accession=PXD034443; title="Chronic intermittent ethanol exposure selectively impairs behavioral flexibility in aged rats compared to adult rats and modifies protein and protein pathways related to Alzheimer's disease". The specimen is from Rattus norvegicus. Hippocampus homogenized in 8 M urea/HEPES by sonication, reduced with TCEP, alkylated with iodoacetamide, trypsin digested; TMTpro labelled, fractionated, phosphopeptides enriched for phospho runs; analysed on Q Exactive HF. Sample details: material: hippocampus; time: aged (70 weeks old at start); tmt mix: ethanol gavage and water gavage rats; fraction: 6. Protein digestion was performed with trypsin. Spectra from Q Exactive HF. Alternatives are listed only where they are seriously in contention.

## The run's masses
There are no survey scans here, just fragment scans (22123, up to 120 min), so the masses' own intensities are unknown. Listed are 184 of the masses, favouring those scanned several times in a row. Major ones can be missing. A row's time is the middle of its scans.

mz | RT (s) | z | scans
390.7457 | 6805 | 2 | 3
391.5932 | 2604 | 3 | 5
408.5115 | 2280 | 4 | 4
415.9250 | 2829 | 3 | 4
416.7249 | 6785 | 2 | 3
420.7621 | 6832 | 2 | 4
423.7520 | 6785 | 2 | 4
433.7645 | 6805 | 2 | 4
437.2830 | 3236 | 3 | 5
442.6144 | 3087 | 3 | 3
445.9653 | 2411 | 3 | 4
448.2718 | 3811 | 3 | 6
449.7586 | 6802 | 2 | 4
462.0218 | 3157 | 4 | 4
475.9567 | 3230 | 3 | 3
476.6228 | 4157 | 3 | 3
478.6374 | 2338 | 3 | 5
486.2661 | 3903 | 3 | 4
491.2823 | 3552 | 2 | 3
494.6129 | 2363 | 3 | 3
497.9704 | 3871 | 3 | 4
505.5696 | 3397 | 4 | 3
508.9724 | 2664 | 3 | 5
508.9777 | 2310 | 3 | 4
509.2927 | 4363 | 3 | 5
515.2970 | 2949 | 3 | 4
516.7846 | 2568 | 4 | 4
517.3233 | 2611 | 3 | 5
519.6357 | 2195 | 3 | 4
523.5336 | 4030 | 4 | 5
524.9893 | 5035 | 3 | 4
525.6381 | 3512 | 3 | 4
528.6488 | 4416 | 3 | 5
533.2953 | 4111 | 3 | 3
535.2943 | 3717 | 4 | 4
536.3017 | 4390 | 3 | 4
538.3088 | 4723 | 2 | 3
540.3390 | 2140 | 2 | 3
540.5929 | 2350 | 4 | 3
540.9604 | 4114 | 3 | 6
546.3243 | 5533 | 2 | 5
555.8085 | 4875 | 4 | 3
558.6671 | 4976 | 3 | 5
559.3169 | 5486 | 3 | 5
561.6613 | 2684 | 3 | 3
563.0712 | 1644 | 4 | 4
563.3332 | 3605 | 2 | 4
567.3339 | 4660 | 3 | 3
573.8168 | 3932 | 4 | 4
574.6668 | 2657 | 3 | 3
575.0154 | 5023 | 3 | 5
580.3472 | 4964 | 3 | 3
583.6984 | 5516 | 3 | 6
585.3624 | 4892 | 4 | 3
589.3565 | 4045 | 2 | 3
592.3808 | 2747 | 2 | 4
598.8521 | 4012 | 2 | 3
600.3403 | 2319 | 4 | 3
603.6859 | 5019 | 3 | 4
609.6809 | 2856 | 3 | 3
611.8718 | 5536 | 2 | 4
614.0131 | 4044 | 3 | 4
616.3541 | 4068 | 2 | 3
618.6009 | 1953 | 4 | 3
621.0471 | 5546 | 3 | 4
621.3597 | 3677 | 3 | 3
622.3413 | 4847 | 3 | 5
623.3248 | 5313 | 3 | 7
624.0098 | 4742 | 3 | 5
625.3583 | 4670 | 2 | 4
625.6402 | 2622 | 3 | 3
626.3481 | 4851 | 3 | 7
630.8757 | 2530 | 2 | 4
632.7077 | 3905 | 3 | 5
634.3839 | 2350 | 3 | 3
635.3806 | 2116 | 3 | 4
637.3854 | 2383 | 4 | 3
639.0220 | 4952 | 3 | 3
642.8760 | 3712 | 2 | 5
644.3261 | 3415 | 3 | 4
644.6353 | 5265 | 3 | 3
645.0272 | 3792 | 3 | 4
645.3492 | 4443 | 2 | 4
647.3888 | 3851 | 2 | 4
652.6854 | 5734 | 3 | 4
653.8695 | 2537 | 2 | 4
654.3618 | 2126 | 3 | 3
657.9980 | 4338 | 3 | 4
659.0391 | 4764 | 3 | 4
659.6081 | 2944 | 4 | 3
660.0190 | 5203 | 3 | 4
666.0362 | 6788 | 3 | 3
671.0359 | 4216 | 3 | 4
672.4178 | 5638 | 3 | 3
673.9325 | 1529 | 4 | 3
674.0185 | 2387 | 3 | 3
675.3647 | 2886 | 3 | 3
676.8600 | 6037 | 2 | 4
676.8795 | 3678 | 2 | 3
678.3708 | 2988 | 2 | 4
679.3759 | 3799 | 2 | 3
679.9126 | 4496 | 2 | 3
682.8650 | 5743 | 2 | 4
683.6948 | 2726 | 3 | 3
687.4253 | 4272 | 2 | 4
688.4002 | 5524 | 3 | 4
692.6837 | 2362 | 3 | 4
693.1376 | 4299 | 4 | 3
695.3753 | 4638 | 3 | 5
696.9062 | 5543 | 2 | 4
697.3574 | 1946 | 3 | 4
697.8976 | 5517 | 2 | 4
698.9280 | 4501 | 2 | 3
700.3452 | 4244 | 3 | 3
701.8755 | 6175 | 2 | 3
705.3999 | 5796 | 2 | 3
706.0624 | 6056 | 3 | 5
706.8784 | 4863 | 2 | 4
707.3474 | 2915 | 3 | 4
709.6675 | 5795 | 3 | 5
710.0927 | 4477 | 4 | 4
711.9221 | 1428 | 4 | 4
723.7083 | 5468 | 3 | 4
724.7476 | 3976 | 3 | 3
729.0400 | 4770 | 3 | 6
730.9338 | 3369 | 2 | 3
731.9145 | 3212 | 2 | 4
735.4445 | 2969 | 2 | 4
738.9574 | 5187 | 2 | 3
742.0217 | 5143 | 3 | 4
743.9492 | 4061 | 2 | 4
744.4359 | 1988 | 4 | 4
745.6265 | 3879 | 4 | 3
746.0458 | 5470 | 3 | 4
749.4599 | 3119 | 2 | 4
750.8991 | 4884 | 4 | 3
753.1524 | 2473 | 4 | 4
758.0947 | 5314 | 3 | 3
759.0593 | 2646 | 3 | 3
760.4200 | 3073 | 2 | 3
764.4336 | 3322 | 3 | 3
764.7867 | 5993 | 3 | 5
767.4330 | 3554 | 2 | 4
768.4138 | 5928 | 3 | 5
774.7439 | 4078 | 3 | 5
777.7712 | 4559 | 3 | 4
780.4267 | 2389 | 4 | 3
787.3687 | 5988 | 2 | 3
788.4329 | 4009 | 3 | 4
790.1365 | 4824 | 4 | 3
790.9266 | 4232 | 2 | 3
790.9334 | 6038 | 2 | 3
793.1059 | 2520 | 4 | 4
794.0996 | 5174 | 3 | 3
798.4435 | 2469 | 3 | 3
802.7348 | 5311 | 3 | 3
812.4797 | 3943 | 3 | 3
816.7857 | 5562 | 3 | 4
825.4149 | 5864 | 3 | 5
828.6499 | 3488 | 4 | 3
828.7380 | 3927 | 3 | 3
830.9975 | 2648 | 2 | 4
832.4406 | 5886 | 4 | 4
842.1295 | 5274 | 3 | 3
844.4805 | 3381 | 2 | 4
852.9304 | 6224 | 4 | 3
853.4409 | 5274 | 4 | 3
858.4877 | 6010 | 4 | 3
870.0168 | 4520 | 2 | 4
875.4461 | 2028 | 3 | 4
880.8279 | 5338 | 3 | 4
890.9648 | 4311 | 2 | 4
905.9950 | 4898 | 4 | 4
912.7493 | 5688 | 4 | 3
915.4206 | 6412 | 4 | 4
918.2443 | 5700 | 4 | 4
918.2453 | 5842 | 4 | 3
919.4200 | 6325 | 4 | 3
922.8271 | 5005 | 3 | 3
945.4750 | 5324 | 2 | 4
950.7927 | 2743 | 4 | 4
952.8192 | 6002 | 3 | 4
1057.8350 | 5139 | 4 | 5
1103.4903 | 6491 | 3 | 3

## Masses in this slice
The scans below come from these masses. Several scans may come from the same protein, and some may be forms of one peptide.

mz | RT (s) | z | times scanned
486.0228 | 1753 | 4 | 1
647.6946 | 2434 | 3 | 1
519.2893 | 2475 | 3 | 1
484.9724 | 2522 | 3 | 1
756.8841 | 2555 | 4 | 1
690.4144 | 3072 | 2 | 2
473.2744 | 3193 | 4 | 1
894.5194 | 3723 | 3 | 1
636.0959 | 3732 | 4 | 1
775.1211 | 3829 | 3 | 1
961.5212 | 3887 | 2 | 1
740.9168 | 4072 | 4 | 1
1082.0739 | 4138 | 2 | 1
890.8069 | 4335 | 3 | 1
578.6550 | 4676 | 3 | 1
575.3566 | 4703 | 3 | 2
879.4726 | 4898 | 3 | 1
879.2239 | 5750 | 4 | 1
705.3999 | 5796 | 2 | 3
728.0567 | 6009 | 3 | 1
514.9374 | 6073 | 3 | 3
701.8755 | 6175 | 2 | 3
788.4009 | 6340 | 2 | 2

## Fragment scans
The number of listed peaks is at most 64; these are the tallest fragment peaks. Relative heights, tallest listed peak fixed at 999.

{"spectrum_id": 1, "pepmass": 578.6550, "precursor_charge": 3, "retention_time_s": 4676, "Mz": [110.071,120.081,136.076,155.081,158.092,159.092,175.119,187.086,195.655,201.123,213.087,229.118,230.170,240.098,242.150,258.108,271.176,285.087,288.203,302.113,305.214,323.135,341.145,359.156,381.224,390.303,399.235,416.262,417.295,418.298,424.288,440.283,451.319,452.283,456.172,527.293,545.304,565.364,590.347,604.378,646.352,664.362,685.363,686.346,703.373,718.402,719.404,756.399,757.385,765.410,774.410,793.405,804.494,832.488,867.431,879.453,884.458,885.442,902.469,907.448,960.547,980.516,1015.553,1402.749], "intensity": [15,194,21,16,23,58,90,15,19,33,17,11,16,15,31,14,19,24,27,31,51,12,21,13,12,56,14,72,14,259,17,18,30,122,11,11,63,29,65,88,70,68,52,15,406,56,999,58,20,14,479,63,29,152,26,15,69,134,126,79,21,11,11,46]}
Leading candidate: [+304.2071]-IWDLQAGTEQLR - 0.99
From: Coronin-7 (Coro7, O35828)
Peak labels:
158.092  y1-17
159.092  imm(W)
175.119  y1
201.123  int(DL-28)
229.118  int(DL)
240.098  int(EQ-18)
242.150  int(LQ)
258.108  int(EQ)
271.176  y2-17
288.203  y2
302.113  int(WD)
305.214  intact tag
341.145  int(TEQ-18)
359.156  int(TEQ)
390.303  a1
399.235  y3-17
416.262  y3
418.298  b1
527.293  y4-18
545.304  y4
604.378  b2
646.352  y5
685.363  y6-18
686.346  y6-17
703.373  y6
719.404  b3
756.399  y7-18
757.385  y7-17
774.410  y7
804.494  a4
832.488  b4
884.458  y8-18
885.442  y8-17
902.469  y8
960.547  b5
1015.553  y9

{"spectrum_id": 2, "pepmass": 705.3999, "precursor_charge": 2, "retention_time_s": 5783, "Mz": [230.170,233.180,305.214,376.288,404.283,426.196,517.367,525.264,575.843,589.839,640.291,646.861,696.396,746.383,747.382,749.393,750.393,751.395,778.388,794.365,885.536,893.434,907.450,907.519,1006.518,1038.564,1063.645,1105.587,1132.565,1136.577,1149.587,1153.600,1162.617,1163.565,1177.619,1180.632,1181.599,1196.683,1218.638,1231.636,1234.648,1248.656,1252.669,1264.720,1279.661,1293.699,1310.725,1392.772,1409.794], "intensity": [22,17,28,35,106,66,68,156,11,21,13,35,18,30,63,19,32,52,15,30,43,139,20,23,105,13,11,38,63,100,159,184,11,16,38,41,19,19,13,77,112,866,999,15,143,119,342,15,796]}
Leading candidate: [+304.2071]-VLPGVDALSNV + a sodium ion in place of a proton (+21.982 Da) (site open) - 0.40
From: Phosphoglycerate kinase 1 (Pgk1, P16617), if the peptide is right
Peak labels:
305.214  intact tag
376.288  a1
404.283  b1
517.367  b2
640.291  y6
696.396  precursor-18^2+
893.434  y9
907.519  b6
1006.518  y10
1409.794  precursor

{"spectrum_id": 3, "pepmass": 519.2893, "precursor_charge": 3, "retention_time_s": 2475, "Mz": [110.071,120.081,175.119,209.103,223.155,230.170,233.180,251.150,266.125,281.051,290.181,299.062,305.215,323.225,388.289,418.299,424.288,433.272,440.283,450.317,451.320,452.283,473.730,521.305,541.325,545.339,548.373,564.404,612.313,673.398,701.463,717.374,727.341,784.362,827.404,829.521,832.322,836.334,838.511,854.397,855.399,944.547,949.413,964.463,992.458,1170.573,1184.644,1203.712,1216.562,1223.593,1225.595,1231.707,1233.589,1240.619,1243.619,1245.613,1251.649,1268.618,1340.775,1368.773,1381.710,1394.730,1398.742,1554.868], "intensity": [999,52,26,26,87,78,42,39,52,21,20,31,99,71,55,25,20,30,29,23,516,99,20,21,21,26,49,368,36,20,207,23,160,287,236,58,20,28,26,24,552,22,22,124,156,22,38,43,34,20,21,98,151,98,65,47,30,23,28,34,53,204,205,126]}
Leading candidate: [+304.2071]-FC[+57.0215]DGAHIK[+304.2071] - 0.99
From: CDGSH iron-sulfur domain-containing protein 1 (Cisd1, B0K020)
Peak labels:
110.071  imm(H)
120.081  imm(F)
209.103  int(AH)
223.155  int(HI-28)
251.150  int(HI)
266.125  int(GAH)
305.215  intact tag
424.288  a1
451.320  y1
452.283  b1
564.404  y2
612.313  b2
701.463  y3
727.341  b3
784.362  b4
827.404  a5
829.521  y5
855.399  b5
944.547  y6
964.463  a6
992.458  b6

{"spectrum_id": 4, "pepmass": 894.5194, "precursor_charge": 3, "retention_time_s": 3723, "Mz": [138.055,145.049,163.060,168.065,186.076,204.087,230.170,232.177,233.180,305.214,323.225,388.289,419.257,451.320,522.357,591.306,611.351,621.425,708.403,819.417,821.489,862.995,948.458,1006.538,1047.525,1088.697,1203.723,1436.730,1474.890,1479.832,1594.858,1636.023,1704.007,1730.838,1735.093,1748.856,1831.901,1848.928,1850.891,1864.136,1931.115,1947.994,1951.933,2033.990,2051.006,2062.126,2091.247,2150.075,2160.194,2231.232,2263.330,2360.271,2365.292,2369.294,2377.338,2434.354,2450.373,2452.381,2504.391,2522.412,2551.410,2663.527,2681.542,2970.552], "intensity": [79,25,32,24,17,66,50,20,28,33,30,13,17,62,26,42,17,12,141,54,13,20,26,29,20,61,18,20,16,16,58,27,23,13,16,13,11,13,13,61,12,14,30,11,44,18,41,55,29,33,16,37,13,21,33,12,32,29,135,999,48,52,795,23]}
Leading candidate: unassigned

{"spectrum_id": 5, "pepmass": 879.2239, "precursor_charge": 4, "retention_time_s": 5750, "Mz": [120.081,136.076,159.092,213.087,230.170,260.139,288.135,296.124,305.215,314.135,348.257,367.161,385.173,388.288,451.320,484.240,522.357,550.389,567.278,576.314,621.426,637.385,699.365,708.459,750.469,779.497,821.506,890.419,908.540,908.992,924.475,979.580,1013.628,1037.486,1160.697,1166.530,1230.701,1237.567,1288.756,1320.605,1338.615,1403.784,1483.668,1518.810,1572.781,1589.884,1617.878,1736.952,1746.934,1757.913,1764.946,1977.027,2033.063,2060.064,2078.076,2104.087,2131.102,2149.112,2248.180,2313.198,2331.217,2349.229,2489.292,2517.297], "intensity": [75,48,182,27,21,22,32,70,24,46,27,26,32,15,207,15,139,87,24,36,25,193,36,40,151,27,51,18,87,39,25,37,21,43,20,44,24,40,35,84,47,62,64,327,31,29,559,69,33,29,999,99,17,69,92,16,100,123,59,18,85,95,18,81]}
Leading candidate: [+304.2071]-K[+304.2071]EFFQDDVFPDTAVTWASALDAK[+304.2071] - 0.99
From: Coronin-7 (Coro7, O35828)
Peak labels:
120.081  imm(F)
159.092  imm(W)
213.087  int(PD)
260.139  int(TW-28)
288.135  int(TW)
296.124  int(PDT-18)
305.215  intact tag
314.135  int(PDT)
385.173  int(PDTA)
451.320  y1
484.240  int(PDTAV)
522.357  y2
637.385  y3
750.469  y4
821.506  y5
908.540  y6
979.580  y7
1013.628  b3
1160.697  b4
1288.756  b5
1403.784  b6
1518.810  b7
1589.884  a8
1617.878  b8
1736.952  a9
1746.934  b9-18
1764.946  b9
1977.027  b11
2060.064  b12-18
2078.076  b12
2131.102  b13-18
2149.112  b13
2248.180  b14
2331.217  b15-18
2349.229  b15
2517.297  b16-18

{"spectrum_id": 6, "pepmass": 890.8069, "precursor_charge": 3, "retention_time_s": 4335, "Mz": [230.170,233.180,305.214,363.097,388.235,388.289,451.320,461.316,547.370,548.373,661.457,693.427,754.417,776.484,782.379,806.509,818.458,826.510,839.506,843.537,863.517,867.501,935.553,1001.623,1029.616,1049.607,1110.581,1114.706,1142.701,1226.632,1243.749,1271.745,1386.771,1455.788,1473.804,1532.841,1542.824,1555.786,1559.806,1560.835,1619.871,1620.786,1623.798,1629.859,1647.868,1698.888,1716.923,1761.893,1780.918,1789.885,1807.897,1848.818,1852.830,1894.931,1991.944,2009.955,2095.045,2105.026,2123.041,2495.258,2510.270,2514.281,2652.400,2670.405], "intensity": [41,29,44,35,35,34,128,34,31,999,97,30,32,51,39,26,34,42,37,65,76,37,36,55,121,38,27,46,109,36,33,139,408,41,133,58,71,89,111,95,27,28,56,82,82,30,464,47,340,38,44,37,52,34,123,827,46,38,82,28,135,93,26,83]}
Leading candidate: [+304.2071]-RPTLAWLEDSSSC[+57.0215]SDIPK[+304.2071] - 0.99
From: Dual E2 ubiquitin-conjugating enzyme/E3 ubiquitin-protein ligase BIRC6 (Birc6, A0A0G2JZ53)
Peak labels:
305.214  intact tag
363.097  int(C[+57.0215]SD)
451.320  y1
461.316  b1
548.373  y2
661.457  y3
776.484  y4
826.510  b5-17
843.537  b5
863.517  y5
1001.623  a6
1029.616  b6
1110.581  y7
1114.706  a7
1142.701  b7
1243.749  a8
1271.745  b8
1386.771  b9
1455.788  b10-18
1473.804  b10
1532.841  a11
1542.824  b11-18
1560.835  b11
1619.871  a12
1623.798  y12-18
1629.859  b12-18
1647.868  b12
1789.885  b13-18
1807.897  b13
1894.931  b14
1991.944  b15-18
2009.955  b15
2095.045  y16-18
2105.026  b16-18
2123.041  b16
2670.405  precursor

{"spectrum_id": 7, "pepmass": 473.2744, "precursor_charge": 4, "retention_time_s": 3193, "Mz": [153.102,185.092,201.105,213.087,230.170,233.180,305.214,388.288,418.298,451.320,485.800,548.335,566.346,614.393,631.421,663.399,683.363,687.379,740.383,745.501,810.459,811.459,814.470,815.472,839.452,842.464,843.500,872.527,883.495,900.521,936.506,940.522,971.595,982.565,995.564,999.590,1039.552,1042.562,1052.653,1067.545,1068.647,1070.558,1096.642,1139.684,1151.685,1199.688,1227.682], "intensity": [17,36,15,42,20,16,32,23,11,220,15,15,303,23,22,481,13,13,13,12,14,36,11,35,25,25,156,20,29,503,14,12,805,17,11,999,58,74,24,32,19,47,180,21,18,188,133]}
Leading candidate: [+304.2071]-LGRPDGVPMPDK[+304.2071] - 0.99
From: Phosphoglycerate kinase 1 (Pgk1, P16617)
Peak labels:
185.092  int(PD-28)
213.087  int(PD)
305.214  intact tag
418.298  b1
451.320  y1
548.335  y2-18
566.346  y2
614.393  b3-17
631.421  b3
663.399  y3
843.500  b5
872.527  a6
883.495  b6-17
900.521  b6
971.595  a7
982.565  b7-17
999.590  b7
1068.647  a8
1096.642  b8
1199.688  a9
1227.682  b9

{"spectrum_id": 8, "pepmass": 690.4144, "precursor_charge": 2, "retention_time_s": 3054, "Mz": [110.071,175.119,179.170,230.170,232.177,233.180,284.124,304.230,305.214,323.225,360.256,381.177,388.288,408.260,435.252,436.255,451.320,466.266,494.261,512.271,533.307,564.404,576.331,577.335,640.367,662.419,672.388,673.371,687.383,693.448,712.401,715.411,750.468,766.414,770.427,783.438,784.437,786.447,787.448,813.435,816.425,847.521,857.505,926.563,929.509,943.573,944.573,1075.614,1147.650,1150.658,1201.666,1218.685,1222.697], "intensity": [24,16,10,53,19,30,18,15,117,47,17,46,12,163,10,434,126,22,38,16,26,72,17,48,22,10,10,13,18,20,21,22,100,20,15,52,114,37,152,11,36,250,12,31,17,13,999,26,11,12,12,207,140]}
Leading candidate: [+304.2071]-MPPGEIK[+304.2071] - 0.99
From: NADH dehydrogenase [ubiquinone] iron-sulfur protein 2, mitochondrial (Ndufs2, Q641Y2)
Peak labels:
284.124  int(PGE)
305.214  intact tag
381.177  int(PPGE)
408.260  a1
436.255  b1
451.320  y1
494.261  int(PPGEI)
533.307  b2
564.404  y2
687.383  b4
693.448  y3
750.468  y4
816.425  b5
847.521  y5
926.563  y6-18
929.509  b6
944.573  y6

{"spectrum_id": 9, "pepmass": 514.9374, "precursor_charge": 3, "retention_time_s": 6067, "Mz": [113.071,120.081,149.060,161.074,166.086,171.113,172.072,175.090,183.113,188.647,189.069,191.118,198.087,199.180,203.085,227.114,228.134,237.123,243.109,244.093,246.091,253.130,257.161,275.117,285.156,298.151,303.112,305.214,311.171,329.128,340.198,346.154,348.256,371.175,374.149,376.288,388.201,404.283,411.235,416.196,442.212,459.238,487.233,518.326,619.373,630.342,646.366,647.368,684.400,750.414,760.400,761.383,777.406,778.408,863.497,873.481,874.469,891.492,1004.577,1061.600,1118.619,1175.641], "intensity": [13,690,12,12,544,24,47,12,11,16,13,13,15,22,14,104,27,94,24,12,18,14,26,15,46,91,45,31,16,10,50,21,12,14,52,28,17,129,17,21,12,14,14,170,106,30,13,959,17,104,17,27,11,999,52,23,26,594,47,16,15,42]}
Leading candidate: [+304.2071]-VNEMIIGGGMAF - 0.99
From: Phosphoglycerate kinase 1 (Pgk1, P16617)
Peak labels:
120.081  imm(F)
161.074  int(GM-28)
166.086  y1
171.113  int(IG)
172.072  int(GGG)
175.090  int(MA-28)
189.069  int(GM)
203.085  int(MA)
228.134  int(IGG)
237.123  y2
244.093  int(NE)
246.091  int(GGM)
285.156  int(IGGG)
303.112  int(GGGM)
305.214  intact tag
376.288  a1
404.283  b1
518.326  b2
619.373  a3
630.342  b3-17
647.368  b3
750.414  a4
760.400  b4-18
761.383  b4-17
778.408  b4
863.497  a5
873.481  b5-18
874.469  b5-17
891.492  b5
1004.577  b6
1061.600  b7
1118.619  b8
1175.641  b9

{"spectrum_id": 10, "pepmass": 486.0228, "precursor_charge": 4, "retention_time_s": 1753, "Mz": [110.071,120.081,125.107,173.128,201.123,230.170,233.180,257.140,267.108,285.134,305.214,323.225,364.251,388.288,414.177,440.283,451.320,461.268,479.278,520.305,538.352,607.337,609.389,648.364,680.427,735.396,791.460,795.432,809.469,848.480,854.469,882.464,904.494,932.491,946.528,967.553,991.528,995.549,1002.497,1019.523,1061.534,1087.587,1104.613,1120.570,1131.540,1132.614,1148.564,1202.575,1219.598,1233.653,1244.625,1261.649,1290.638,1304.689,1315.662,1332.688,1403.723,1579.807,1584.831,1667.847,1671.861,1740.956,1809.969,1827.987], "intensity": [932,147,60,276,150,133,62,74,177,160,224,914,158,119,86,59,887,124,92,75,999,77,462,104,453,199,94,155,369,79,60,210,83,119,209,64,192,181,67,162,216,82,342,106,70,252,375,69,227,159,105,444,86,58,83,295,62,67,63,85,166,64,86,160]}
Leading candidate: [+304.2071]-LSSQQFHEAASK[+304.2071] - 0.99
From: MICOS complex subunit Mic25 (Chchd6, D4A7N1)
Peak labels:
110.071  imm(H)
120.081  imm(F)
257.140  int(FH-28)
267.108  int(HE)
285.134  int(FH)
305.214  intact tag
414.177  int(FHE)
451.320  y1
538.352  y2
609.389  y3
680.427  y4
791.460  y5-18
809.469  y5
848.480  b5
946.528  y6
967.553  a6
995.549  b6
1104.613  a7
1132.614  b7
1233.653  a8
1244.625  b8-17
1261.649  b8
1304.689  a9
1315.662  b9-17
1332.688  b9
1403.723  b10

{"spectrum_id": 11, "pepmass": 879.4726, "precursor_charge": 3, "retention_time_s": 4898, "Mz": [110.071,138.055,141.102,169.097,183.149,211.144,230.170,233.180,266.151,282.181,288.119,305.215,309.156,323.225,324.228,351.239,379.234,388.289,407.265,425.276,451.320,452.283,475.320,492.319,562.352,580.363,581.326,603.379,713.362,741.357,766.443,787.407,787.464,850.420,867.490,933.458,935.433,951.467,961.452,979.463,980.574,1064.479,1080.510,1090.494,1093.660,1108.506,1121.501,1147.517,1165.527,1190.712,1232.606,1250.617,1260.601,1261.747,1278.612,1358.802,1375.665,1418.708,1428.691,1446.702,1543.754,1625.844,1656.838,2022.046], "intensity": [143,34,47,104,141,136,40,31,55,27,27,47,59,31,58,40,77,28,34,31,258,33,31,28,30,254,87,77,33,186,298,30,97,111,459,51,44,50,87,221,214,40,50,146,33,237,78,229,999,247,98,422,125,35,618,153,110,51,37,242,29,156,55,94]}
Leading candidate: [+304.2071]-FEC[+57.0215]HTEGLPAPIITWEK[+304.2071] - 0.99
From: Immunoglobulin superfamily, DCC subclass, member 4 (Igdcc4, A0ABK0LS12)
Peak labels:
110.071  imm(H)
141.102  int(PA-28)
169.097  int(PA)
183.149  int(LP-28)
211.144  int(LP)
266.151  int(PAP)
282.181  int(LPA)
288.119  int(TEG)
305.215  intact tag
324.228  int(PII)
379.234  int(LPAP)
425.276  int(PIIT)
451.320  y1
452.283  b1
492.319  int(PAPII)
562.352  y2-18
580.363  y2
581.326  b2
713.362  a3
741.357  b3
766.443  y3
867.490  y4
951.467  a5
961.452  b5-18
979.463  b5
980.574  y5
1080.510  a6
1090.494  b6-18
1093.660  y6
1108.506  b6
1147.517  b7-18
1165.527  b7
1190.712  y7
1250.617  a8
1260.601  b8-18
1261.747  y8
1278.612  b8
1358.802  y9
1375.665  b9
1418.708  a10
1428.691  b10-18
1446.702  b10
1543.754  b11
1656.838  b12

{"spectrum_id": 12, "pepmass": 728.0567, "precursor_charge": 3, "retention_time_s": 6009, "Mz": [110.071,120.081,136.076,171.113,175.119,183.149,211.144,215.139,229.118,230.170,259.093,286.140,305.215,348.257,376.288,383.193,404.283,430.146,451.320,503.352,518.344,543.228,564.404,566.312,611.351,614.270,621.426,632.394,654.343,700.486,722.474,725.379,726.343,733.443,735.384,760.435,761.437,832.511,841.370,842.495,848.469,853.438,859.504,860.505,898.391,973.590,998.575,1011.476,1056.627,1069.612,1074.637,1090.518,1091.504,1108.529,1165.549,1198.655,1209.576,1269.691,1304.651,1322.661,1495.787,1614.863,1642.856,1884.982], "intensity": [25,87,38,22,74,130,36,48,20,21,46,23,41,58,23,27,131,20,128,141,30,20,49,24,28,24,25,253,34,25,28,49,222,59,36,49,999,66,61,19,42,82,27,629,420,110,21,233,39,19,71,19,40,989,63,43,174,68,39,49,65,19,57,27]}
Leading candidate: [+304.2071]-VVEEVLTPLGDC[+57.0215]FMLR - 0.99
From: Metal transporter (Cnnm1, A0A8I6G7K3)
Peak labels:
120.081  imm(F)
171.113  int(LG)
175.119  y1
183.149  int(PL-28)
211.144  int(PL)
215.139  int(LT)
229.118  int(VE)
259.093  int(EE)
286.140  int(LGD)
305.215  intact tag
376.288  a1
383.193  int(PLGD)
404.283  b1
503.352  b2
566.312  y4
632.394  b3
726.343  y5
733.443  a4
761.437  b4
832.511  a5
841.370  y6
842.495  b5-18
860.505  b5
898.391  y7
973.590  b6
1011.476  y8
1056.627  b7-18
1074.637  b7
1090.518  y9-18
1091.504  y9-17
1108.529  y9
1209.576  y10
1304.651  y11-18
1322.661  y11

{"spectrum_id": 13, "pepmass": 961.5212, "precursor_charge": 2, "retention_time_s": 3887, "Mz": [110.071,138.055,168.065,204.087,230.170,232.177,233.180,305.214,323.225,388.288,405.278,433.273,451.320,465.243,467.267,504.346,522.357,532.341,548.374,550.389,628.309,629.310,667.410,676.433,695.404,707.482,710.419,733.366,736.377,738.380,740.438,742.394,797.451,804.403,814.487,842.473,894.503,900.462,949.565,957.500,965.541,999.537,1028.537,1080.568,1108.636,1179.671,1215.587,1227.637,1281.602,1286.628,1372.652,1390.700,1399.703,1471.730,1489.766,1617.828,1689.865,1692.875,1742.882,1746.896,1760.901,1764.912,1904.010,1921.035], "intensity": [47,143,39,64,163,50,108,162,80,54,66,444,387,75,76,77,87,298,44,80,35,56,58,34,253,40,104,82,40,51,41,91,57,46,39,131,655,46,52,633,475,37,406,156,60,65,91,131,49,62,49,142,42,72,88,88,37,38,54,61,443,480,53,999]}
Leading candidate: [+304.2071]-QVYFDAPSC[+57.0215]VK[+304.2071] - 0.99
From: Synaptophysin (Syp, P07825)
Peak labels:
305.214  intact tag
405.278  a1
433.273  b1
451.320  y1
504.346  a2
532.341  b2
550.389  y2
667.410  a3
695.404  b3
710.419  y3
736.377  y10-18^2+
797.451  y4
842.473  b4
894.503  y5
957.500  b5
965.541  y6
1028.537  b6
1080.568  y7
1227.637  y8
1372.652  b9
1390.700  y9
1471.730  b10
1489.766  y10

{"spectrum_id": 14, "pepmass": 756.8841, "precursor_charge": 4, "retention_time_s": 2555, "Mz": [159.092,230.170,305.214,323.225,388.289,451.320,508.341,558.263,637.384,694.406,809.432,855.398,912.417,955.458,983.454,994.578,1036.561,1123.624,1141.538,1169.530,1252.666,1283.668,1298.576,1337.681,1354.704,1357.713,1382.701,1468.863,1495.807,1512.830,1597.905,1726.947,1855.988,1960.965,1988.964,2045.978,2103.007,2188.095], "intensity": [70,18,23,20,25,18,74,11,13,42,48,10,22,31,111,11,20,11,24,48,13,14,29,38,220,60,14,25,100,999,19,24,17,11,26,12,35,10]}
Leading candidate: unassigned

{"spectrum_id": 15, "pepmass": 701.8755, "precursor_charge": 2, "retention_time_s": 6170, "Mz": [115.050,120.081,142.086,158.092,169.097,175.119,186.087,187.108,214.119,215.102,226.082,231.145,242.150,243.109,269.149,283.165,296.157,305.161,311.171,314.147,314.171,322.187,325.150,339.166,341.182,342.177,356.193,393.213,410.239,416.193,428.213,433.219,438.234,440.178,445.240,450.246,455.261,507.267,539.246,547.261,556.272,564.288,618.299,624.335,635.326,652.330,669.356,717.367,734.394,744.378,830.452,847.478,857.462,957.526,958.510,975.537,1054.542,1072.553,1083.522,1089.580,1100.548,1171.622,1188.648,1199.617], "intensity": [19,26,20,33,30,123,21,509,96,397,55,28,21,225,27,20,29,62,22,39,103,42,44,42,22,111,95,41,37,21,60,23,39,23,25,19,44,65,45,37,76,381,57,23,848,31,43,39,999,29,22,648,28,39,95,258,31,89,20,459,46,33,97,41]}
Leading candidate: DVVNQLVAGGQFR - 0.99
From: Synaptophysin (Syp, P07825)
Peak labels:
115.050  int(GG)
120.081  imm(F)
158.092  y1-17
175.119  y1
186.087  int(GQ)
187.108  a2
214.119  int(VN)
215.102  b2
242.150  int(QL)
243.109  int(NQ)
296.157  b3-18
305.161  y2-17
314.147  int(AGGQ)
314.171  b3
322.187  y2
342.177  int(VNQ)
356.193  int(NQL)
428.213  b4
433.219  y3-17
450.246  y3
455.261  int(VNQL)
507.267  y4
539.246  b5-17
547.261  y5-17
556.272  b5
564.288  y5
618.299  y6-17
635.326  y6
652.330  b6-17
669.356  b6
717.367  y7-17
734.394  y7
830.452  y8-17
847.478  y8
958.510  y9-17
975.537  y9
1072.553  y10-17
1089.580  y10
1171.622  y11-17
1188.648  y11

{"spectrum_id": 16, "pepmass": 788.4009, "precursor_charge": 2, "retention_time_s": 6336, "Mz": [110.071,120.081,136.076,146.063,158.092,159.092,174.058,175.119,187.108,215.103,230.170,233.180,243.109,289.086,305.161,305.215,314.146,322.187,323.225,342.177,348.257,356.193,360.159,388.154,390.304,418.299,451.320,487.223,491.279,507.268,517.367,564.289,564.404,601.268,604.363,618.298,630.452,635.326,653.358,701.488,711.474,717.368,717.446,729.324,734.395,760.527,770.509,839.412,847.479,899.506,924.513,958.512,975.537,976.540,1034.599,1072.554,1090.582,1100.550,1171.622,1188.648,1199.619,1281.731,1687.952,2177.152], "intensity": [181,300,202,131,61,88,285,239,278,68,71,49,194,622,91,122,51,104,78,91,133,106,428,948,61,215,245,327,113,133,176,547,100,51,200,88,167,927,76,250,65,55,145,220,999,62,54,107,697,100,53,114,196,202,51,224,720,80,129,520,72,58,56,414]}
Compared with scan 15, this peptide measures about 173.05 Da heavier. Shared peaks include that scan's y2, y4, y5, y6, y7, y8, y9 and y11. Moved by the same mass: that scan's b2 to 388.154 (b3 here), b3 to 487.223 (b4 here), b4 to 601.268 (b5 here), b5 to 729.324 (b6 here).
Leading candidate: [+42.0106]-MDVVNQLVAGGQFR - 0.99
From: Synaptophysin (Syp, P07825)
Peak labels:
120.081  imm(F)
146.063  a1
158.092  y1-17
174.058  b1
175.119  y1
187.108  int(DV-28)
215.103  int(DV)
243.109  int(NQ)
289.086  b2
305.161  y2-17
314.146  int(AGGQ)
322.187  y2
342.177  int(VNQ)
356.193  int(NQL)
360.159  a3
388.154  b3
487.223  b4
507.268  y4
564.289  y5
601.268  b5
618.298  y6-17
635.326  y6
717.368  y7-17
729.324  b6
734.395  y7
847.479  y8
958.512  y9-17
975.537  y9
976.540  y9 isotope
1072.554  y10-17
1171.622  y11-17
1188.648  y11

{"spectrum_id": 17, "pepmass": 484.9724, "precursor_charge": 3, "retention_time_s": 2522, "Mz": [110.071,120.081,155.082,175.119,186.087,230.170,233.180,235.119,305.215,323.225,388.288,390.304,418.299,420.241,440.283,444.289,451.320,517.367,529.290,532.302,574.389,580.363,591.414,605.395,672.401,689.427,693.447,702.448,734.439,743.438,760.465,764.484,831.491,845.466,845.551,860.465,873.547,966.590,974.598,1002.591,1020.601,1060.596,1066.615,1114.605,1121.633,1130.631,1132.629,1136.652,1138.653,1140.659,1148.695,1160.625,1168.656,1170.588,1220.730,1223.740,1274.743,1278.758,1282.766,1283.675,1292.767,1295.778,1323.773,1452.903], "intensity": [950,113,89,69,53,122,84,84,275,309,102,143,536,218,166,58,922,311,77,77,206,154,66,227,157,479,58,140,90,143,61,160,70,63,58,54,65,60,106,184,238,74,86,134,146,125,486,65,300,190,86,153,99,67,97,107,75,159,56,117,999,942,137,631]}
Leading candidate: [+304.2071]-RLADLEK[+304.2071] - 0.85
From: tRNA (guanine(27)-N(2))-dimethyltransferase (Trmt1l, Q496Z9)
Peak labels:
305.215  intact tag
323.225  b3^2+
451.320  y1
580.363  y2
693.447  y3
743.438  b4-17
760.465  b4
845.551  a5
873.547  b5
974.598  a6
1002.591  b6
1452.903  precursor

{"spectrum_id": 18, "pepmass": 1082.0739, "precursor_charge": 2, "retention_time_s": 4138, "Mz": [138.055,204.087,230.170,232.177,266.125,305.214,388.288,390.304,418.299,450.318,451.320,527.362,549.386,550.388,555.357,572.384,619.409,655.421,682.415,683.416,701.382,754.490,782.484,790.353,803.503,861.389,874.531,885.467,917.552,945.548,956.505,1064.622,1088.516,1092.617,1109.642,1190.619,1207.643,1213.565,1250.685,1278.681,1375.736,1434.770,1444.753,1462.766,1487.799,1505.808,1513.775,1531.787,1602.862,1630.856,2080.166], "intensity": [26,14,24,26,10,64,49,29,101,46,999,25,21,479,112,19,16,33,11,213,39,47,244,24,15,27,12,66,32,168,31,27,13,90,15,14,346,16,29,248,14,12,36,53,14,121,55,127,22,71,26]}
Leading candidate: [+304.2071]-LHQVYFDAPSC[+47.9847]VK[+304.2071] - 0.90
From: Synaptophysin (Syp, P07825)
Peak labels:
266.125  int(HQ)
305.214  intact tag
390.304  a1
418.299  b1
451.320  y1
527.362  a2
550.388  y2
555.357  b2
655.421  a3
683.416  b3
701.382  y3
754.490  a4
782.484  b4
885.467  y5
917.552  a5
945.548  b5
956.505  y6
1064.622  a6
1092.617  b6
1190.619  b7-17
1207.643  b7
1250.685  a8
1278.681  b8
1375.736  b9
1434.770  a10
1444.753  b10-18
1462.766  b10

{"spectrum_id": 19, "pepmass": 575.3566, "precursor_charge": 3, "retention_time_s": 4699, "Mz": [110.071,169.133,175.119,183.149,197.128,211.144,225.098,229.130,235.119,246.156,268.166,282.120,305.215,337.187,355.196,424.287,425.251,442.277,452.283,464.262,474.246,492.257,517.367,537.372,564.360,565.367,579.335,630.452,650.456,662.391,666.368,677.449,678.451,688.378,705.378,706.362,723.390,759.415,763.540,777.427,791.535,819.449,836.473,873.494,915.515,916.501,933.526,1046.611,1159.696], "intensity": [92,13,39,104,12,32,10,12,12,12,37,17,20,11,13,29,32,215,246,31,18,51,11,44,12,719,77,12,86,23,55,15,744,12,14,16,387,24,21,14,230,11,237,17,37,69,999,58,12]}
Leading candidate: [+304.2071]-FLIIPLGSHPVAR - 0.99
From: Phosphofurin acidic cluster sorting protein 2 (Pacs2, D3ZJG4)
Peak labels:
110.071  imm(H)
169.133  int(PV-28)
175.119  y1
183.149  int(IP-28)
197.128  int(PV)
211.144  int(IP)
225.098  int(SH)
229.130  y2-17
235.119  int(HP)
246.156  y2
268.166  int(PLG)
282.120  int(GSH)
305.215  intact tag
355.196  int(PLGS)
424.287  a1
425.251  y4-17
442.277  y4
452.283  b1
492.257  int(PLGSH)
537.372  a2
565.367  b2
579.335  y5
650.456  a3
666.368  y6
678.451  b3
705.378  y7-18
706.362  y7-17
723.390  y7
763.540  a4
791.535  b4
819.449  y8-17
836.473  y8
915.515  y9-18
916.501  y9-17
933.526  y9
1046.611  y10
1159.696  y11

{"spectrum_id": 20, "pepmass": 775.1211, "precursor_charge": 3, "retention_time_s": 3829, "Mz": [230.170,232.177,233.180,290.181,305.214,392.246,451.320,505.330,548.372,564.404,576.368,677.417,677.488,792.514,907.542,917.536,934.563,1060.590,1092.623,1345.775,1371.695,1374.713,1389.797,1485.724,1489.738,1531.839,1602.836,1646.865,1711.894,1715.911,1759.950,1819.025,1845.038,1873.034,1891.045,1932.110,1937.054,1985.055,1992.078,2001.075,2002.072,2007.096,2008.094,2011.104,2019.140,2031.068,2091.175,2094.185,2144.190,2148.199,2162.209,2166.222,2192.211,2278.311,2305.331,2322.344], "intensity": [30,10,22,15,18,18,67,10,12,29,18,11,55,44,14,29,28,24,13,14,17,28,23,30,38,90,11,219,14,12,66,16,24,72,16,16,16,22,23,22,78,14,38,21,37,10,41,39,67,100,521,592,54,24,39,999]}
Leading candidate: [+304.2071]-SLATTRPTVNADDLLK[+304.2071] - 0.99
From: Vacuolar protein sorting-associated protein 4A (Vps4a, Q793F9)
Peak labels:
305.214  intact tag
392.246  b1
451.320  y1
505.330  b2
548.372  a3
564.404  y2
576.368  b3
677.417  b4
677.488  y3
792.514  y4
907.542  y5
917.536  b6-17
934.563  b6
1092.623  y7
1345.775  b10
1389.797  y10
1531.839  b12
1646.865  b13
1759.950  b14
1819.025  y14
1845.038  a15
1873.034  b15
1932.110  y15

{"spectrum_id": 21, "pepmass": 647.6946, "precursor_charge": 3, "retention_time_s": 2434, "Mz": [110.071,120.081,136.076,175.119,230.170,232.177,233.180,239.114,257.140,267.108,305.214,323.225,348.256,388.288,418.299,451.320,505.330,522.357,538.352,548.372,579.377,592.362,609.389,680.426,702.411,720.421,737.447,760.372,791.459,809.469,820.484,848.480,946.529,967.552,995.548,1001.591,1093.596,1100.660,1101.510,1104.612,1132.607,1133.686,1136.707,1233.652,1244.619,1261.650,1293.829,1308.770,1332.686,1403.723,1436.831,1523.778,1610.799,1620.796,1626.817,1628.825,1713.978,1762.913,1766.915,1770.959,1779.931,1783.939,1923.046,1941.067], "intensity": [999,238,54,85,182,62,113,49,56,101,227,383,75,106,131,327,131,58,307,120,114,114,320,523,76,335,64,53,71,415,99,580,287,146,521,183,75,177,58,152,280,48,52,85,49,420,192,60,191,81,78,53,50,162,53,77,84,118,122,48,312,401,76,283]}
Same neutral mass as scan 10, at another charge, but 11 min later. Shared peaks include that scan's b9, b10, y1, y2, y3, y4, y5 and y6.
Leading candidate: [+304.2071]-LSSQQFHEAASK[+304.2071] - 0.99
From: MICOS complex subunit Mic25 (Chchd6, D4A7N1)
Peak labels:
110.071  imm(H)
120.081  imm(F)
239.114  int(HE-28)
267.108  int(HE)
305.214  intact tag
418.299  b1
451.320  y1
505.330  b2
538.352  y2
592.362  b3
609.389  y3
680.426  y4
702.411  b4-18
720.421  b4
791.459  y5-18
809.469  y5
820.484  a5
848.480  b5
946.529  y6
967.552  a6
995.548  b6
1093.596  y7
1104.612  a7
1132.607  b7
1233.652  a8
1244.619  b8-17
1261.650  b8
1332.686  b9
1403.723  b10
1523.778  y11
1941.067  precursor

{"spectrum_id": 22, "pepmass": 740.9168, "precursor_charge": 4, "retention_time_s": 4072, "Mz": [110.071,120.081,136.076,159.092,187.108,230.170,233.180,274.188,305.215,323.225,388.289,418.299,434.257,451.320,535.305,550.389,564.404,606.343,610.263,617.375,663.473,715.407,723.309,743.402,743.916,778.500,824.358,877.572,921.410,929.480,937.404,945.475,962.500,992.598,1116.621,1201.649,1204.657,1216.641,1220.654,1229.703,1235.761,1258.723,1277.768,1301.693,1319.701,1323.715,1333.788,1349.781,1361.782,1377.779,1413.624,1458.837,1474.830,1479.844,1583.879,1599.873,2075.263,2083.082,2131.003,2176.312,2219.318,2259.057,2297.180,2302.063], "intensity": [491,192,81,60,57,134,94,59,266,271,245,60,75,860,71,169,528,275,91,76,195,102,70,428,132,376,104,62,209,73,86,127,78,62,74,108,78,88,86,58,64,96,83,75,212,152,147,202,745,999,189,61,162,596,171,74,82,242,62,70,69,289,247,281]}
Leading candidate: [+304.2071]-ETAHW[+15.9949]K[+304.2071]PPPWNDVDVLK[+304.2071] - 0.55 / [+304.2071]-ETAHWK[+304.2071]PPPW[+15.9949]NDVDVLK[+304.2071] - 0.10 / [+304.2071]-ETAHWK[+304.2071]P[+15.9949]PPWNDVDVLK[+304.2071] - 0.05
The fragments leave the site open.
From: NADH dehydrogenase [ubiquinone] iron-sulfur protein 2, mitochondrial (Ndufs2, Q641Y2), if the peptide is right
Peak labels, assuming the first:
110.071  imm(H)
159.092  imm(W)
305.215  intact tag
434.257  b1
451.320  y1
535.305  b2
564.404  y2
606.343  b3
610.263  int(PPWND)
663.473  y3
715.407  a4
743.402  b4
743.916  y10^2+
778.500  y4
877.572  y5
945.475  b5
992.598  y6
1349.781  a6
1377.779  b6
1474.830  b7
1583.879  y11

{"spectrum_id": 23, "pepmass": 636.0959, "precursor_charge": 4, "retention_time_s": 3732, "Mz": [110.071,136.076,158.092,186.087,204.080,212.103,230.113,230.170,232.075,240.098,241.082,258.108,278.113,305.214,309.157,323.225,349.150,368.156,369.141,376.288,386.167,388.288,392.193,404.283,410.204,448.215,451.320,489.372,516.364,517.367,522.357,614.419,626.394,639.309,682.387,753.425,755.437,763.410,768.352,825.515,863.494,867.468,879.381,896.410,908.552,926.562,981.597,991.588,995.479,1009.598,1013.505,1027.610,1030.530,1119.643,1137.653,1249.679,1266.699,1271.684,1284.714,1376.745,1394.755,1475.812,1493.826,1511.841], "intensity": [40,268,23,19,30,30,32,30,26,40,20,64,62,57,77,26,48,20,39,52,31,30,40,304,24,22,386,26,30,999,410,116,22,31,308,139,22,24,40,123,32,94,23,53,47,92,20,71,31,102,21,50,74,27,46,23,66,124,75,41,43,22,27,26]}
Leading candidate: [+304.2071]-VLPPNTTQEQVYNAC[+57.0215]AK[+304.2071] - 0.99
From: Kinesin heavy chain isoform 5C (Kif5c, P56536)
Peak labels:
136.076  imm(Y)
158.092  int(NA-28)
186.087  int(NA)
204.080  int(AC[+57.0215]-28)
212.103  int(PN)
230.113  int(TQ)
232.075  int(AC[+57.0215])
240.098  int(QE-18)
258.108  int(QE)
278.113  int(YN)
305.214  intact tag
309.157  int(PPN)
349.150  int(YNA)
368.156  int(QEQ-18)
376.288  a1
386.167  int(QEQ)
404.283  b1
410.204  int(PPNT)
451.320  y1
489.372  a2
517.367  b2
522.357  y2
614.419  b3
639.309  int(PPNTTQ)
682.387  y3
753.425  y4
825.515  b5
867.468  y5
908.552  b6-18
926.562  b6
1009.598  b7-18
1013.505  y6-17
1027.610  b7
1030.530  y6
1137.653  b8-18
1266.699  b9-18
1284.714  b9
1394.755  b10-18
1493.826  b11-18
1511.841  b11

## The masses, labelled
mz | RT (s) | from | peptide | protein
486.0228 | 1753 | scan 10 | [+304.2071]-LSSQQFHEAASK[+304.2071] | Chchd6
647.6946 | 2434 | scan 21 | [+304.2071]-LSSQQFHEAASK[+304.2071] | Chchd6
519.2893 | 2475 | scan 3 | [+304.2071]-FC[+57.0215]DGAHIK[+304.2071] | Cisd1
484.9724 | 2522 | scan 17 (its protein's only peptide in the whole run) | [+304.2071]-RLADLEK[+304.2071] | Trmt1l (rests on one peptide)
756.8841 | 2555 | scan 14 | unknown | -
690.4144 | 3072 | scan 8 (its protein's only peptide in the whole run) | [+304.2071]-MPPGEIK[+304.2071] | Ndufs2 (rests on one peptide)
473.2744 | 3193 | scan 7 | [+304.2071]-LGRPDGVPMPDK[+304.2071] | Pgk1
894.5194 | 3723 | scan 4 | unknown | -
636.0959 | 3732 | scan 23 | [+304.2071]-VLPPNTTQEQVYNAC[+57.0215]AK[+304.2071] | Kif5c
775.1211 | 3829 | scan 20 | [+304.2071]-SLATTRPTVNADDLLK[+304.2071] | Vps4a
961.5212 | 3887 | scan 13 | [+304.2071]-QVYFDAPSC[+57.0215]VK[+304.2071] | Syp
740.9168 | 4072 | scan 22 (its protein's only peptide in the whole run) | [+304.2071]-ETAHW[+15.9949]K[+304.2071]PPPWNDVDVLK[+304.2071] (uncertain) | Ndufs2, if the peptide is right (rests on one peptide)
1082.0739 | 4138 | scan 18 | [+304.2071]-LHQVYFDAPSC[+47.9847]VK[+304.2071] | Syp
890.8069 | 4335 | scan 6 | [+304.2071]-RPTLAWLEDSSSC[+57.0215]SDIPK[+304.2071] | Birc6
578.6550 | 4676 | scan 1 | [+304.2071]-IWDLQAGTEQLR | Coro7
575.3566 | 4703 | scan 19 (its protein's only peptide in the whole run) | [+304.2071]-FLIIPLGSHPVAR | Pacs2 (rests on one peptide)
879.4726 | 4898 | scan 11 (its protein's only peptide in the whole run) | [+304.2071]-FEC[+57.0215]HTEGLPAPIITWEK[+304.2071] | Igdcc4 (rests on one peptide)
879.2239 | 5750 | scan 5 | [+304.2071]-K[+304.2071]EFFQDDVFPDTAVTWASALDAK[+304.2071] | Coro7
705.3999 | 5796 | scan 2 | [+304.2071]-VLPGVDALSNV with a sodium ion in place of a proton (+21.982 Da); the site is not settled (only a guess) | Pgk1, if the peptide is right
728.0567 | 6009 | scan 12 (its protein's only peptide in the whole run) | [+304.2071]-VVEEVLTPLGDC[+57.0215]FMLR | Cnnm1 (rests on one peptide)
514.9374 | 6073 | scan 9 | [+304.2071]-VNEMIIGGGMAF | Pgk1
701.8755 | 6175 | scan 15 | DVVNQLVAGGQFR | Syp
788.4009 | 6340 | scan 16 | [+42.0106]-MDVVNQLVAGGQFR | Syp

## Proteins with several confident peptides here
- Scans 1 and 5: 2 peptides of Coronin-7 (Coro7, O35828). These scans cover residues 618-629 and 817-839 of its 922 residues.
- Scans 7 and 9: 2 peptides of Phosphoglycerate kinase 1 (Pgk1, P16617). These scans cover residues 64-75 and 231-242 of its 417 residues. Scan 2 may belong here too.
- Scans 13, 15, 16 and 18: 4 peptides of Synaptophysin (Syp, P07825). These scans cover residues 1-14 and 71-83 of its 307 residues.